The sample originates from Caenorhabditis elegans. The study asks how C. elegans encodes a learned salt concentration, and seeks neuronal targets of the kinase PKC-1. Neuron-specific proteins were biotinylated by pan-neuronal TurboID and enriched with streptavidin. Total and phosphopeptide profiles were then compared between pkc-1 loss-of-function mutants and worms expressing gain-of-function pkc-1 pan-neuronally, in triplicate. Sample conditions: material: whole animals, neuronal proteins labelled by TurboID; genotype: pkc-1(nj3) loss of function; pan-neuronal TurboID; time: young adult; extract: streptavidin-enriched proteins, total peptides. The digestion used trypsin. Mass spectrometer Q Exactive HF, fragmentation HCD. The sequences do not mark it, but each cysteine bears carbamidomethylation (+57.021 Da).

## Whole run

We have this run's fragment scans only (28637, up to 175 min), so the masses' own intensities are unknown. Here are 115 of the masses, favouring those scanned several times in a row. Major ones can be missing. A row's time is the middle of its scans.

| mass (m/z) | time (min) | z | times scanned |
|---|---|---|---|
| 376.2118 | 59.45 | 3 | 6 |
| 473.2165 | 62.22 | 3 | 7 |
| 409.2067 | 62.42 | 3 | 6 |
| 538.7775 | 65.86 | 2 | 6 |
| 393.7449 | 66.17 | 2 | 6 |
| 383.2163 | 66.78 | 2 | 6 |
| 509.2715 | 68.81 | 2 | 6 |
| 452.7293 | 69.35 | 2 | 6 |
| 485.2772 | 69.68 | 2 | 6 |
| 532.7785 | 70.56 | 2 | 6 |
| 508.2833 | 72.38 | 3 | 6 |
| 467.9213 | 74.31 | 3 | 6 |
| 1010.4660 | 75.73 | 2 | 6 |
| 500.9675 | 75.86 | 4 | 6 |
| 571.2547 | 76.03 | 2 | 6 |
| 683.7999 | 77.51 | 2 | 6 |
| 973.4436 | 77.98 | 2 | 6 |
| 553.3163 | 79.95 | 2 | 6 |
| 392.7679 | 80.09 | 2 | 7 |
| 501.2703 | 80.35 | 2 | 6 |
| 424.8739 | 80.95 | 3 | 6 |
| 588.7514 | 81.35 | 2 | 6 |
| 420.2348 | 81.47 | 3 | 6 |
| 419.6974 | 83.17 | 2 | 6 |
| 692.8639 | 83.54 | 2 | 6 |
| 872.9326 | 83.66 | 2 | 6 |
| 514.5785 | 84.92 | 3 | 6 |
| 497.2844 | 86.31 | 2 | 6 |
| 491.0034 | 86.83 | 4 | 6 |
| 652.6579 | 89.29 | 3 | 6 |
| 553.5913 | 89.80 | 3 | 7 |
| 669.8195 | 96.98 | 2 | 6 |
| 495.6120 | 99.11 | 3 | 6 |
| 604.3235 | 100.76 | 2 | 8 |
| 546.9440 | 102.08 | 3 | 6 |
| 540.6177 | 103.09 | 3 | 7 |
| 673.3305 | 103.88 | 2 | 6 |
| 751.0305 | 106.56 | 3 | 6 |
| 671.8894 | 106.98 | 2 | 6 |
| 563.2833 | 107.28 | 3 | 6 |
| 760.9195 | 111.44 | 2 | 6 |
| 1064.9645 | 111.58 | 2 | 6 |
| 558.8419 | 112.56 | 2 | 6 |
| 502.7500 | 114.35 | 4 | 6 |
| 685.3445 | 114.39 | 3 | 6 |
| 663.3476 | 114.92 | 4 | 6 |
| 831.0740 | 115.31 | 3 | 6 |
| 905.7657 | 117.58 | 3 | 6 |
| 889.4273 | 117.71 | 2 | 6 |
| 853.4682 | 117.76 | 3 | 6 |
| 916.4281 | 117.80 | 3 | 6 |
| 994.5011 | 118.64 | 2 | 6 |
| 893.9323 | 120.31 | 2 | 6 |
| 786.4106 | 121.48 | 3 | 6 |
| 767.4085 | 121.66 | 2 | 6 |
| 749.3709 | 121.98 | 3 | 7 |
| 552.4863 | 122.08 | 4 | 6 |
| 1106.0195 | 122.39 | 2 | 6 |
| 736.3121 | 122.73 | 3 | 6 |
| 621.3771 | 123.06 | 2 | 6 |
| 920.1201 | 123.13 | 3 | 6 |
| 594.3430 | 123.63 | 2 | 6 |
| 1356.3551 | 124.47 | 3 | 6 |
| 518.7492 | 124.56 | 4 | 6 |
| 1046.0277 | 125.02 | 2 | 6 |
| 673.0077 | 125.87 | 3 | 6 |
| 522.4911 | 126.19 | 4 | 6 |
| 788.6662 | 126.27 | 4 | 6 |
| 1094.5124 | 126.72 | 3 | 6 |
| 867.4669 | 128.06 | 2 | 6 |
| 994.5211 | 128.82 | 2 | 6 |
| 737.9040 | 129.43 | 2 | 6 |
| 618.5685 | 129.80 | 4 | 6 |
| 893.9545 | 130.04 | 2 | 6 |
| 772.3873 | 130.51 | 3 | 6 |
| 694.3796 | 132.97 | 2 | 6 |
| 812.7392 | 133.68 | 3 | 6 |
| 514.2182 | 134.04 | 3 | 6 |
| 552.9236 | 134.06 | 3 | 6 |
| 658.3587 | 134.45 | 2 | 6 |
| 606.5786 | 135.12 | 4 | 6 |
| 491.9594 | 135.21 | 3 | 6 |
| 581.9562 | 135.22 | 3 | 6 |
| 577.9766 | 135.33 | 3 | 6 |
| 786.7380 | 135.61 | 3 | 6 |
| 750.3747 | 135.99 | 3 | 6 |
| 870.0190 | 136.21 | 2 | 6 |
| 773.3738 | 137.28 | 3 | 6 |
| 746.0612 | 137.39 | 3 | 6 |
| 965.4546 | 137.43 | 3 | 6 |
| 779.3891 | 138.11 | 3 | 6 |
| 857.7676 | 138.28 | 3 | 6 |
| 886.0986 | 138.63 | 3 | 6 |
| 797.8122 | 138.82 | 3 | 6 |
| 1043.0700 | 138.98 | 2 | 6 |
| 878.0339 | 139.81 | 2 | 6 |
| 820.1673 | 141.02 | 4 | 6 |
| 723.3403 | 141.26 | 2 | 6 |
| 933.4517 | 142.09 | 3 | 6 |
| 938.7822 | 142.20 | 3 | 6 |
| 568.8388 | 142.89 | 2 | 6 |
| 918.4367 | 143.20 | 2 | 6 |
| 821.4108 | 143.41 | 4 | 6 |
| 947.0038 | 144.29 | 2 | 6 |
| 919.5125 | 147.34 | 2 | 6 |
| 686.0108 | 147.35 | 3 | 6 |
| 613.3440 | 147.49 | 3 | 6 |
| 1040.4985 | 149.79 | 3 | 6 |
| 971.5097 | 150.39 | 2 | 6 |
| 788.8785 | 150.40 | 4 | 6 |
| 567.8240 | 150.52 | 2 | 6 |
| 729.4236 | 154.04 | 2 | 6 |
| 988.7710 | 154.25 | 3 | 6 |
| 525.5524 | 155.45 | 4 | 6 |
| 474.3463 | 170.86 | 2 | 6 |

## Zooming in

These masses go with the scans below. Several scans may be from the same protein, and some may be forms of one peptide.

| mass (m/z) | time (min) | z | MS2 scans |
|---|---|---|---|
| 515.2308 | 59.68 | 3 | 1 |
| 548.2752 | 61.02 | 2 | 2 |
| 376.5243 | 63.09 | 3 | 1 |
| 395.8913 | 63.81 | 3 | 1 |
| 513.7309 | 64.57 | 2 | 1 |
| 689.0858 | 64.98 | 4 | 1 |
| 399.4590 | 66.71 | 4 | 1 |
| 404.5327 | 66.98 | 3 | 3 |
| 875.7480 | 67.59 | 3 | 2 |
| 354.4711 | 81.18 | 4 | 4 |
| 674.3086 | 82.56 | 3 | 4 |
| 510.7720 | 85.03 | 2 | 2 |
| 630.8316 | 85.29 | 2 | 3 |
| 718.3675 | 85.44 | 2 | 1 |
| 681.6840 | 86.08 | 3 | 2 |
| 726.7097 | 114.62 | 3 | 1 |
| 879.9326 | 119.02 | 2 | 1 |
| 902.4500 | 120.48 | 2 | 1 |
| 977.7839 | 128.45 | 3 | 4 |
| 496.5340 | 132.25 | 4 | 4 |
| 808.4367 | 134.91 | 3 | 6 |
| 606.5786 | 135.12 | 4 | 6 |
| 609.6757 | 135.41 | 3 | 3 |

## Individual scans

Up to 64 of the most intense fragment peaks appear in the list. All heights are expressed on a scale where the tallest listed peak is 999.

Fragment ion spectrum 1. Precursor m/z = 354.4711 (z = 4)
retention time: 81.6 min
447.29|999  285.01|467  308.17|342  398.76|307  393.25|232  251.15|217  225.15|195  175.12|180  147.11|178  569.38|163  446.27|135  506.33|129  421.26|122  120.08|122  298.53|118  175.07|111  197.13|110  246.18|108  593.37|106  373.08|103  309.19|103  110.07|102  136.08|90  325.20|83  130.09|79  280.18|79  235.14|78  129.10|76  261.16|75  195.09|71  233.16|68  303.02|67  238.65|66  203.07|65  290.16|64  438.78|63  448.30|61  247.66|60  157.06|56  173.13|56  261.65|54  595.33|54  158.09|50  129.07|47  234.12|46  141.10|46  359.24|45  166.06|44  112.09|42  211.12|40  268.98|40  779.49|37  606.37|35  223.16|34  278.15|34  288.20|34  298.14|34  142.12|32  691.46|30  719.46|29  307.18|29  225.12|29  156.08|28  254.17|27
Annotation:
175.12,y1 +R
288.20,y2 +L
359.24,y3 +A
569.38,y5 +PI
398.76,y7++ +AR
447.29,y8++ +P
298.53,y8+++
251.15,b2 +LH
308.17,b3 +G
421.26,b4 +I
261.65,b5++ +T
158.09,y1-NH3
779.49,y7-NH3
438.78,y8-NH3++
290.16,b3-H2O
223.16,a2
280.18,a3
195.09,int. HG
325.20,int. PAR
606.37,int. PARPIA
110.07,immonium H
112.09,immonium R-NH3
First choice: LHGITPARPIALR
Confidence: 99%
Runners-up: none close
Source protein: Large ribosomal subunit protein eL34 (rpl-34, A3QMC5)

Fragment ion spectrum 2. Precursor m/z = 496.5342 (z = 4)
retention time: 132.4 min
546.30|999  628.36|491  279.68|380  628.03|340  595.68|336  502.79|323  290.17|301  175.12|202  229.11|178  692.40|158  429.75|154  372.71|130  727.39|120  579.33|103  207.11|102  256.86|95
Annotation:
175.12,y1 +R
279.68,y4++ +QVR
372.71,y6++ +AD
502.79,y8++ +FI
546.30,y9++ +S
595.68,y15+++
628.03,y16+++ +P
727.39,y6-NH3
579.33,int. PIRPD
628.36,y16+++ iso1
First choice: TPIRPDLVSFIADQVRR
Confidence: 90%
Runners-up: none close
Source protein: Large ribosomal subunit protein uL4 (rpl-4, O02056)

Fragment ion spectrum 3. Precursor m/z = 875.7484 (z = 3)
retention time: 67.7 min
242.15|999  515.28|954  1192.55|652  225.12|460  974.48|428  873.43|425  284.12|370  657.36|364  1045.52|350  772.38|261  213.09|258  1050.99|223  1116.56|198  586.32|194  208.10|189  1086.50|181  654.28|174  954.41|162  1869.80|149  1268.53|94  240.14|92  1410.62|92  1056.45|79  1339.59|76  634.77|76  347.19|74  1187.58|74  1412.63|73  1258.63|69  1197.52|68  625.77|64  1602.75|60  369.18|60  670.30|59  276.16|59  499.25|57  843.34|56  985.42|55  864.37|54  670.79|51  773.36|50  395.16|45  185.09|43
Annotation:
276.16,y2 +EK
347.19,y3 +A
515.28,y5 +PA
586.32,y6 +A
657.36,y7 +A
772.38,y8 +D
873.43,y9 +T
974.48,y10 +T
1045.52,y11 +A
1116.56,y12 +A
1187.58,y13 +A
1258.63,y14 +A
773.36,y17++ +DGD
1602.75,y18 +G
1050.99,y23++
1086.50,y24++ +A
1192.55,y26++ +PD
242.15,b2 +LQ
225.12,b2-NH3
185.09,int. PS
213.09,int. PD
240.14,int. AAP
284.12,int. PDA
369.18,int. PAAE
499.25,int. PSGEK
First choice: LQPDAPSGEKGDGDAAAATTDAAPAAEK
Confidence: 99%
Runners-up: none close
Source protein: CSD domain-containing protein (cey-4, G5EDV3)

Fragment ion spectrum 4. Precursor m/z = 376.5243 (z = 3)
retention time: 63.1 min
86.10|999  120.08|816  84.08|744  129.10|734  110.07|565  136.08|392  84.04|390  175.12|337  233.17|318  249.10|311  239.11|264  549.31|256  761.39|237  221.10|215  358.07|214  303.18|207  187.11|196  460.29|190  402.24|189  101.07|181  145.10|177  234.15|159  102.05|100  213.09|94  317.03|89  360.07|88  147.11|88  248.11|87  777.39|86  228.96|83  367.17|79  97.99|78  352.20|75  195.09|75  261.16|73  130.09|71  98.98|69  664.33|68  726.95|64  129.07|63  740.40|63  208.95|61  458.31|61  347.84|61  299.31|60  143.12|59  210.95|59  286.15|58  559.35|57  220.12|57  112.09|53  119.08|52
Annotation:
175.12,y1 +R
303.18,y2 +Q
402.24,y3 +V
549.31,y4 +F
664.33,y5 +D
761.39,y6 +P
367.17,b3 +TQH
286.15,y2-NH3
213.09,b2-NH3
84.04,immonium Q-NH3
101.07,immonium Q
110.07,immonium H
112.09,immonium R-NH3
120.08,immonium F
First choice: TQHPDFVQR
Confidence: 99%
Runners-up: none close
Source protein: Myosin-1 (myo-1, P02567)

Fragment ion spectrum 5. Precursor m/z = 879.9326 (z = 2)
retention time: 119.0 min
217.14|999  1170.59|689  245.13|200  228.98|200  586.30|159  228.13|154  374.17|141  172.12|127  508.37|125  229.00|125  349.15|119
Annotation:
1170.59,y11
245.13,b2 +MI
374.17,b3 +E
217.14,a2
228.13,int. LN
First choice: MIETNPEEAVEAALNK
Confidence: 60%
Runners-up: none close
Source protein: FHA domain-containing protein (edc-4, A0A8S4QCB9), if the peptide is right

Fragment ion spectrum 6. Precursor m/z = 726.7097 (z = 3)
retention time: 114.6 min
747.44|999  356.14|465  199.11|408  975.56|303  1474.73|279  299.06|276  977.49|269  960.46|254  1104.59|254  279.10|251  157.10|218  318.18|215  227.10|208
Annotation:
747.44,y7
975.56,y9 +EV
1104.59,y10 +E
157.10,b2 +VG
960.46,b9-NH3
199.11,int. TP
227.10,int. PE
356.14,int. PEE
First choice: VGSDNKQFTPEEVSAMVLVK
Confidence: 60%
Runners-up: none close
Source protein: Heat shock 70 kDa protein C (hsp-3, P27420), if the peptide is right

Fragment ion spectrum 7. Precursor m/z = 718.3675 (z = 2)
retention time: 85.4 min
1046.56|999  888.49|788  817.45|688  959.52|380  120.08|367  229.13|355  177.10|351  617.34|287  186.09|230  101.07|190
Annotation:
617.34,y6
817.45,y8 +SI
888.49,y9 +A
959.52,y10 +A
1046.56,y11 +S
177.10,a2
186.09,int. GQ
101.07,immonium Q
120.08,immonium F
First choice: GFGQSAASIANTGVR
Confidence: 90%
Runners-up: none close
Source protein: Nuclear RNA export factor 1 (nxf-1, Q9XVS7)

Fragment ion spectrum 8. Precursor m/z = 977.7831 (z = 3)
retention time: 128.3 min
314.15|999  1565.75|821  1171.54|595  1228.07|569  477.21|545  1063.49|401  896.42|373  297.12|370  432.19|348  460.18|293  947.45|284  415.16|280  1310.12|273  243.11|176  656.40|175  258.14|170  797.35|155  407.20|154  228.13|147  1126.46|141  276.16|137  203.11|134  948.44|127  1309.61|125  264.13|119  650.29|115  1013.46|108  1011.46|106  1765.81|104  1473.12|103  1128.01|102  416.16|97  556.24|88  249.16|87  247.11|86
Annotation:
276.16,y2 +EK
407.20,y3 +M
650.29,y5 +NE
797.35,y6 +F
896.42,y7 +V
1011.46,y8 +D
1126.46,y9 +D
1565.75,y13
1765.81,y15 +AE
947.45,y17++ +GA
1063.49,y19++ +TM
1128.01,y20++ +E
1171.54,y21++ +S
1228.07,y22++ +L
1309.61,y23++ +Y
314.15,b3 +ANQ
477.21,b4 +Y
258.14,y2-H2O
297.12,b3-NH3
460.18,b4-NH3
243.11,int. NQ
1310.12,y23++ iso1
First choice: ANQYLSETMGAAEPTKLDDVFNEMEK
Confidence: 99%
Runners-up: none close
Source protein: Endophilin-A homolog (unc-57, B1V8A0)

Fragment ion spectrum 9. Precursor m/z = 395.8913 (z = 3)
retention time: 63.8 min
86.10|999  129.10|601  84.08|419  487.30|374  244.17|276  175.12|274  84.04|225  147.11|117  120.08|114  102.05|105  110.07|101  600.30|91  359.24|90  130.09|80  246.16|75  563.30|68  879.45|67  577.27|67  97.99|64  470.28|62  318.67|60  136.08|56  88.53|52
Annotation:
175.12,y1 +R
246.16,y2 +A
359.24,y3 +I
487.30,y4 +Q
600.30,b5
470.28,y4-NH3
84.04,immonium E-H2O
84.08,immonium K-NH3
86.10,immonium L/I
102.05,immonium E
First choice: KVENEVQIAR
Confidence: 99%
Runners-up: none close
Source protein: Myosin-1 (myo-1, P02567)

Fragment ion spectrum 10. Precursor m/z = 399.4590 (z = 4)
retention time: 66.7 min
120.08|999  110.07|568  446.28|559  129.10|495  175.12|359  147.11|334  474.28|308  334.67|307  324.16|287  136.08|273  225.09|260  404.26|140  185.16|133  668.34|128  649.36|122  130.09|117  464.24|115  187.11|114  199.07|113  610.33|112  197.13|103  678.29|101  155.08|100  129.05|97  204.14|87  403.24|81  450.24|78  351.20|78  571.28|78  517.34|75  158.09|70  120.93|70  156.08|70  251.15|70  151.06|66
Annotation:
147.11,y1 +K
204.14,y2 +G
351.20,y3 +F
571.28,y5 +GY
668.34,y6 +P
334.67,y6++
464.24,b7++
129.10,y1-H2O
130.09,y1-NH3
187.11,y2-NH3
610.33,b5-NH3
155.08,int. PG
110.07,immonium H
120.08,immonium F
136.08,immonium Y
First choice: INRDKYHPGYFGK
Confidence: 90%
Runners-up: none close
Source protein: Large ribosomal subunit protein uL15 (rpl-27a, Q9BKU5)

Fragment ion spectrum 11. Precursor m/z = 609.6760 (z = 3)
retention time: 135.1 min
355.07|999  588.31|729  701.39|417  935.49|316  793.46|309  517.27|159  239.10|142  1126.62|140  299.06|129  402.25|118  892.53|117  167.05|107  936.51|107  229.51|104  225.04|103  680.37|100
Annotation:
402.25,y3 +QVR
517.27,y4 +D
588.31,y5 +A
701.39,y6 +I
935.49,y8 +SF
680.37,b6
793.46,b7 +L
892.53,b8 +V
1126.62,b10 +SF
First choice: TPIRPDLVSFIADQVR
Confidence: 90%
Runners-up: none close
Source protein: Large ribosomal subunit protein uL4 (rpl-4, O02056)

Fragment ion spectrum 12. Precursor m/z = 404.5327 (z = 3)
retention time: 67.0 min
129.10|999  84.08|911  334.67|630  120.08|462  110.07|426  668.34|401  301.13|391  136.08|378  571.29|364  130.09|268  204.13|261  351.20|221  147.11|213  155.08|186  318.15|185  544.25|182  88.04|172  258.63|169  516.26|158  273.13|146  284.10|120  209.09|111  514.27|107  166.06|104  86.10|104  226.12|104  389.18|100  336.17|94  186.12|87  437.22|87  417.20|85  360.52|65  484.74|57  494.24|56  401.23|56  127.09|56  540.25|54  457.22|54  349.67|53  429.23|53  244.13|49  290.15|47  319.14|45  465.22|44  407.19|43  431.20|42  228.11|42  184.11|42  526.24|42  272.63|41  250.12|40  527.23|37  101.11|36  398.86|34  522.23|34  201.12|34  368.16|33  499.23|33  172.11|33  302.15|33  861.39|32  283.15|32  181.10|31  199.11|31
Relative to scan 10, the neutral mass is about 383.23 Da lighter. The peaks in common include scan 10's y1, y2, y3, y5, y6 and y6++. Shifted by that mass, divided by the ion's charge: scan 10's b7++ to 272.63 (b4++ here).
Annotation:
147.11,y1 +K
204.13,y2 +G
351.20,y3 +F
514.27,y4 +Y
571.29,y5 +G
668.34,y6 +P
334.67,y6++
484.74,y8++ +YH
244.13,b2 +DK
407.19,b3 +Y
544.25,b4 +H
272.63,b4++
349.67,b6++ +PG
861.39,b7 +Y
431.20,b7++
129.10,y1-H2O
130.09,y1-NH3
186.12,y2-H2O
226.12,b2-H2O
389.18,b3-H2O
526.24,b4-H2O
527.23,b4-NH3
88.04,a1
516.26,a4
398.86,precursor-NH3+++
127.09,int. PG-CO
155.08,int. PG
273.13,int. YH-CO
301.13,int. YH
318.15,int. PGY
368.16,int. GYF
429.23,int. KYH
465.22,int. PGYF
522.23,int. PGYFG
84.08,immonium K-NH3
101.11,immonium K
110.07,immonium H
120.08,immonium F
136.08,immonium Y
First choice: DKYHPGYFGK
Confidence: 99%
Runners-up: none close
Source protein: Large ribosomal subunit protein uL15 (rpl-27a, Q9BKU5)

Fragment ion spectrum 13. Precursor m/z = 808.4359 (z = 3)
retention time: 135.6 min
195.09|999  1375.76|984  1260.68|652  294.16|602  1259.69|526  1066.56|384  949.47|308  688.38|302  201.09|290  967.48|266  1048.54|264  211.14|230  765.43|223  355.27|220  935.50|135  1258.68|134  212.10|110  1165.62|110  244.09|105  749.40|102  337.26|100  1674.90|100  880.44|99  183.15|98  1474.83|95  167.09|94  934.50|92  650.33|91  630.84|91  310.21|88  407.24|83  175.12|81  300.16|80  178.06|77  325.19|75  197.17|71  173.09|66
Annotation:
175.12,y1 +R
765.43,y6
967.48,y8 +SD
1066.56,y9 +V
1165.62,y10 +V
1375.76,y12 +PL
688.38,y12++
1474.83,y13 +V
1674.90,y15 +AE
195.09,b2 +GH
294.16,b3 +V
407.24,b4 +I
650.33,b6 +DQ
749.40,b7 +V
949.47,b9 +AE
1048.54,b10 +V
1258.68,b12 +PL
167.09,a2
173.09,int. AE-CO
183.15,int. PL-CO
201.09,int. AE
211.14,int. PL
244.09,int. DQ
300.16,int. VAE
First choice: GHVIDQVAEVPLVVSDKVESFR
Confidence: 99%
Runners-up: none close
Source protein: Large ribosomal subunit protein uL4 (rpl-4, O02056)

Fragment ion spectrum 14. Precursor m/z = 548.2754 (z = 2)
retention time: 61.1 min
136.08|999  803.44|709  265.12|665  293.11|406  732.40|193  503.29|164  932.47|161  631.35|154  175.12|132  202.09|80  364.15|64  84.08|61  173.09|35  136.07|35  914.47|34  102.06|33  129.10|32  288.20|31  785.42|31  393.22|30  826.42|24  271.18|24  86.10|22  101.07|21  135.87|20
Annotation:
175.12,y1 +R
288.20,y2 +I
503.29,y4 +SQ
631.35,y5 +Q
732.40,y6 +T
803.44,y7 +A
932.47,y8 +E
293.11,b2 +YE
364.15,b3 +A
271.18,y2-NH3
785.42,y7-H2O
393.22,y7-H2O++
914.47,y8-H2O
265.12,a2
173.09,int. AT
86.10,immonium L/I
101.07,immonium Q
102.06,immonium E
136.08,immonium Y
First choice: YEATQSQIR
Confidence: 99%
Runners-up: none close
Source protein: Large ribosomal subunit protein uL4 (rpl-4, O02056)

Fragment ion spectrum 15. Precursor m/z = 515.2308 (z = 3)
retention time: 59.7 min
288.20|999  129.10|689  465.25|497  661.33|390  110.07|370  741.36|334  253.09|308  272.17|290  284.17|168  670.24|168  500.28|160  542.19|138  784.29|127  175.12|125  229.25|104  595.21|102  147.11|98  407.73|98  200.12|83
Annotation:
147.11,y1 +K
284.17,y2 +H
661.33,y5 +DYV
253.09,b2 +DH
542.19,b5 +SDS
670.24,b7 +AG
784.29,b8 +N
129.10,y1-H2O
595.21,b6-H2O
110.07,immonium H
First choice: DHSDSAGNVDYVHK
Confidence: 99%
Runners-up: none close
Source protein: Intermediate Filament Organize (ifo-1, Q20330)

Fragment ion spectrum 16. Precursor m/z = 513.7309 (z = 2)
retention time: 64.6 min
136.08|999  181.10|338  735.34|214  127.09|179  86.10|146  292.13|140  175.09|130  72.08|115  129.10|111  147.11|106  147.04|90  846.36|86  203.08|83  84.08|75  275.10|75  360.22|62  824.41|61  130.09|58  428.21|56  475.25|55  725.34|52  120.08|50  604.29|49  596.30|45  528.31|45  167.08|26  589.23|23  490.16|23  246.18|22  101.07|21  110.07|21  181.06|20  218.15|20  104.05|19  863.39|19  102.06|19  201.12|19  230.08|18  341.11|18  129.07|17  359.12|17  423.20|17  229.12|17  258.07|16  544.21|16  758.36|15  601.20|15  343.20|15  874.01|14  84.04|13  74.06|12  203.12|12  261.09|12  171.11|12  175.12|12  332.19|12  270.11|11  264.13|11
Annotation:
147.11,y1 +K
246.18,y2 +V
360.22,y3 +N
475.25,y4 +D
604.29,y5 +E
735.34,y6 +M
863.39,y7 +Q
292.13,b2 +YQ
129.10,y1-H2O
130.09,y1-NH3
343.20,y3-NH3
846.36,y7-NH3
423.20,y7-H2O++
275.10,b2-NH3
264.13,a2
230.08,int. DN
261.09,int. ME
341.11,int. EDN-H2O
359.12,int. EDN
490.16,int. MEDN
72.08,immonium V
84.04,immonium E-H2O
84.08,immonium K-NH3
101.07,immonium Q
102.06,immonium E
104.05,immonium M
136.08,immonium Y
First choice: YQMEDNVK
Confidence: 99%
Runners-up: none close
Source protein: Endophilin-A homolog (unc-57, B1V8A0)
Likely also present: AMVETYNAK/2 at m/z 513.75, with b2 203.08, y2 218.15, y3 332.19, y5 596.30, y6 725.34, y7 824.41

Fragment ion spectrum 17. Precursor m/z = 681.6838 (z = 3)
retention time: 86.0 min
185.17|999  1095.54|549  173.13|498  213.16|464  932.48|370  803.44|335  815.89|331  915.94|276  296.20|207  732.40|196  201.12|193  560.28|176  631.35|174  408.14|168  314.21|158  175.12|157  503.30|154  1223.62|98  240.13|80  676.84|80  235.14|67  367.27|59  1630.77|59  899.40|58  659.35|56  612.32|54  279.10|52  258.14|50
Against scan 14, the neutral mass is about 947.49 Da heavier. The peaks in common include scan 14's y1, y4, y5, y6, y7 and y8.
Annotation:
175.12,y1 +R
503.30,y4 +SQI
631.35,y5 +Q
732.40,y6 +T
803.44,y7 +A
932.48,y8 +E
1095.54,y9 +Y
612.32,y10++ +K
676.84,y11++ +E
1630.77,y13 +YD
815.89,y13++
915.94,y15++ +TV
213.16,b2 +LV
314.21,b3 +T
296.20,b3-H2O
185.17,a2
173.13,int. VT-CO
201.12,int. VT
240.13,int. EK-H2O
258.14,int. EK
279.10,int. YD
408.14,int. YDE
First choice: LVTVYDEKYEATQSQIR
Confidence: 99%
Runners-up: none close
Source protein: Large ribosomal subunit protein uL4 (rpl-4, O02056)

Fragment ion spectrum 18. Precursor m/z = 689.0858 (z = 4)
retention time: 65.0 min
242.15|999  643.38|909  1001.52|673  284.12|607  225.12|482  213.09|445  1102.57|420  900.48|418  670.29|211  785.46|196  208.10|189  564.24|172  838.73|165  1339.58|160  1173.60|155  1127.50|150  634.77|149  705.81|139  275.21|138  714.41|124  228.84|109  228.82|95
Relative to scan 3, this peptide measures about 128.09 Da heavier. Shared peaks include that scan's b2. Moved by the same mass: that scan's y5 to 643.38 (y6 here), y6 to 714.41 (y7 here), y7 to 785.46 (y8 here), y8 to 900.48 (y9 here), y9 to 1001.52 (y10 here).
Annotation:
275.21,y2 +KK
643.38,y6
714.41,y7 +A
785.46,y8 +A
900.48,y9 +D
1001.52,y10 +T
1102.57,y11 +T
1173.60,y12 +A
242.15,b2 +LQ
225.12,b2-NH3
213.09,int. PD
284.12,int. PDA
First choice: LQPDAPSGEKGDGDAAAATTDAAPAAEKK
Confidence: 90%
Runners-up: none close
Source protein: CSD domain-containing protein (cey-4, G5EDV3)

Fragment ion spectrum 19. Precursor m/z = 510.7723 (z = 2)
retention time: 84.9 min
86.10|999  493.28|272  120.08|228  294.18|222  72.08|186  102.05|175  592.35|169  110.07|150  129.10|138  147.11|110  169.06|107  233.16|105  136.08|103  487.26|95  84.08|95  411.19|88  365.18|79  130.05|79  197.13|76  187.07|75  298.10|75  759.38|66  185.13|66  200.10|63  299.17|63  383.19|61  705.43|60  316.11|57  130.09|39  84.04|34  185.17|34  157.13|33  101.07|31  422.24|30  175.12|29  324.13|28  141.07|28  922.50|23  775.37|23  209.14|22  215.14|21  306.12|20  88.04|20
Annotation:
147.11,y1 +K
294.18,y2 +F
422.24,y3 +Q
493.28,y4 +A
592.35,y5 +V
705.43,y6 +L
187.07,b2 +EG
316.11,b3 +E
129.10,y1-H2O
130.09,y1-NH3
169.06,b2-H2O
298.10,b3-H2O
411.19,b4-H2O
102.05,a1
200.10,int. AQ
299.17,int. VAQ
72.08,immonium V
84.04,immonium E-H2O
84.08,immonium K-NH3
86.10,immonium L/I
101.07,immonium Q
120.08,immonium F
First choice: EGELVAQFK
Confidence: 99%
Runners-up: none close
Source protein: Peptidase M24 domain-containing protein (CELE_W08E12.7, Q9N5B3)

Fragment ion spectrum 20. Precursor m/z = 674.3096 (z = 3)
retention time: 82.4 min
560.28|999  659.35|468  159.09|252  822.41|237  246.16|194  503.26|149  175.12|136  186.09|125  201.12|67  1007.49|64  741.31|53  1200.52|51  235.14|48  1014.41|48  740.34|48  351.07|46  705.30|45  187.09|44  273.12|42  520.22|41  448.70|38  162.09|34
Annotation: no assignments
First choice: unassigned

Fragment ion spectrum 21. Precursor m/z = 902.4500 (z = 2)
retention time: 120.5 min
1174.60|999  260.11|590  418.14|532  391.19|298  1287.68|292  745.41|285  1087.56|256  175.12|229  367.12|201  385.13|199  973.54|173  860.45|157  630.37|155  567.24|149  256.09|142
Annotation:
175.12,y1 +R
391.19,y3 +SE
745.41,y6 +QLL
860.45,y7 +D
973.54,y8 +I
1087.56,y9 +N
1174.60,y10 +S
1287.68,y11 +L
260.11,b2 +VC
418.14,int. CEQ
First choice: VCEQLSNIDQLLSER
Confidence: 99%
Runners-up: none close
Source protein: Chloride intracellular channel exc-4 (exc-4, Q8WQA4)

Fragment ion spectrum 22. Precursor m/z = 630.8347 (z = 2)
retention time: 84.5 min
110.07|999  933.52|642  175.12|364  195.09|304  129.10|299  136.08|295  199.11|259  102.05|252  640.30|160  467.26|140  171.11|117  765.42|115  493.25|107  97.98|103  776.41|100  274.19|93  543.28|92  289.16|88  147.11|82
Annotation:
175.12,y1 +R
289.16,y2 +N
765.42,y6
933.52,y8 +PA
467.26,y8++
199.11,b2 +TP
171.11,a2
102.05,immonium E
136.08,immonium Y
First choice: TPEPAYTVLNR
Confidence: 99%
Runners-up: none close
Source protein: Intermediate Filament Organize (ifo-1, Q20330)

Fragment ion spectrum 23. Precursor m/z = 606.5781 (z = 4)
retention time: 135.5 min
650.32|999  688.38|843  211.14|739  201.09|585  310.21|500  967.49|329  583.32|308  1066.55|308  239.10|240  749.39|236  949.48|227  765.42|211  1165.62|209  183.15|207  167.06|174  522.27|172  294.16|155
Same neutral mass as scan 13, in a different charge state and at about the same time. Recurring here: scan 13's b6, b7, b9, y6, y8, y9, y10 and y12++.
Annotation:
765.42,y6
967.49,y8 +SD
1066.55,y9 +V
1165.62,y10 +V
583.32,y10++
688.38,y12++ +PL
294.16,b3 +GHV
522.27,b5 +ID
650.32,b6 +Q
749.39,b7 +V
949.48,b9 +AE
183.15,int. PL-CO
201.09,int. AE
211.14,int. PL
310.21,int. VPL
First choice: GHVIDQVAEVPLVVSDKVESFR
Confidence: 90%
Runners-up: none close
Source protein: Large ribosomal subunit protein uL4 (rpl-4, O02056)

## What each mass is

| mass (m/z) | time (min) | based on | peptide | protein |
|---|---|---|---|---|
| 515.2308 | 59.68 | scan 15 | DHSDSAGNVDYVHK | ifo-1 |
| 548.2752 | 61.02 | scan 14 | YEATQSQIR | rpl-4 |
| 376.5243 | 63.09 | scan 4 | TQHPDFVQR | myo-1 |
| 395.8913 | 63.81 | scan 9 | KVENEVQIAR | myo-1 |
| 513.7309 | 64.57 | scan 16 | YQMEDNVK | unc-57 |
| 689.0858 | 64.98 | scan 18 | LQPDAPSGEKGDGDAAAATTDAAPAAEKK | cey-4 |
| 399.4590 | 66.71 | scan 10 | INRDKYHPGYFGK | rpl-27a |
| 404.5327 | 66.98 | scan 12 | DKYHPGYFGK | rpl-27a |
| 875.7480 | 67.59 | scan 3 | LQPDAPSGEKGDGDAAAATTDAAPAAEK | cey-4 |
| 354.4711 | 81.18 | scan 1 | LHGITPARPIALR | rpl-34 |
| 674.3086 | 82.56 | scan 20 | not assigned | - |
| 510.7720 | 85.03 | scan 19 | EGELVAQFK | Peptidase M24 domain-containing protein (Q9N5B3) |
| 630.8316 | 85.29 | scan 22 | TPEPAYTVLNR | ifo-1 |
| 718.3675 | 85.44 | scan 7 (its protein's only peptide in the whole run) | GFGQSAASIANTGVR | nxf-1 (rests on one peptide) |
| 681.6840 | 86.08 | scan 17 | LVTVYDEKYEATQSQIR | rpl-4 |
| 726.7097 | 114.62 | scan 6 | VGSDNKQFTPEEVSAMVLVK (uncertain) | hsp-3, if the peptide is right |
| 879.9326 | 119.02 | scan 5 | MIETNPEEAVEAALNK (uncertain) | edc-4, if the peptide is right |
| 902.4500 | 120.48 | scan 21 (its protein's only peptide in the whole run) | VCEQLSNIDQLLSER | exc-4 (rests on one peptide) |
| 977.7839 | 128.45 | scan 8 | ANQYLSETMGAAEPTKLDDVFNEMEK | unc-57 |
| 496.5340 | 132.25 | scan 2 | TPIRPDLVSFIADQVRR | rpl-4 |
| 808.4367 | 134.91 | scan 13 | GHVIDQVAEVPLVVSDKVESFR | rpl-4 |
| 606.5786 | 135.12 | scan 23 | GHVIDQVAEVPLVVSDKVESFR | rpl-4 |
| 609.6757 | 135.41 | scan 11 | TPIRPDLVSFIADQVR | rpl-4 |

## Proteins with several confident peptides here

- Scans 2, 11, 13, 14, 17 and 23: 5 peptides of Large ribosomal subunit protein uL4 (rpl-4, O02056). These scans cover residues 6-22, 29-45 and 140-161 of its 345 residues.
- Scans 3 and 18: 2 peptides of CSD domain-containing protein (cey-4, G5EDV3). These scans cover residues 239-267 of its 294 residues.
- Scans 4 and 9: 2 peptides of Myosin-1 (myo-1, P02567). These scans cover residues 718-726 and 1736-1745 of its 1938 residues.
- Scans 8 and 16: 2 peptides of Endophilin-A homolog (unc-57, B1V8A0). These scans cover residues 13-38 and 129-136 of its 381 residues.
- Scans 10 and 12: 2 peptides of Large ribosomal subunit protein uL15 (rpl-27a, Q9BKU5). These scans cover residues 43-55 of its 145 residues.
- Scans 15 and 22: 2 peptides of Intermediate Filament Organize (ifo-1, Q20330). These scans cover residues 415-425 and 830-843 of its 1292 residues.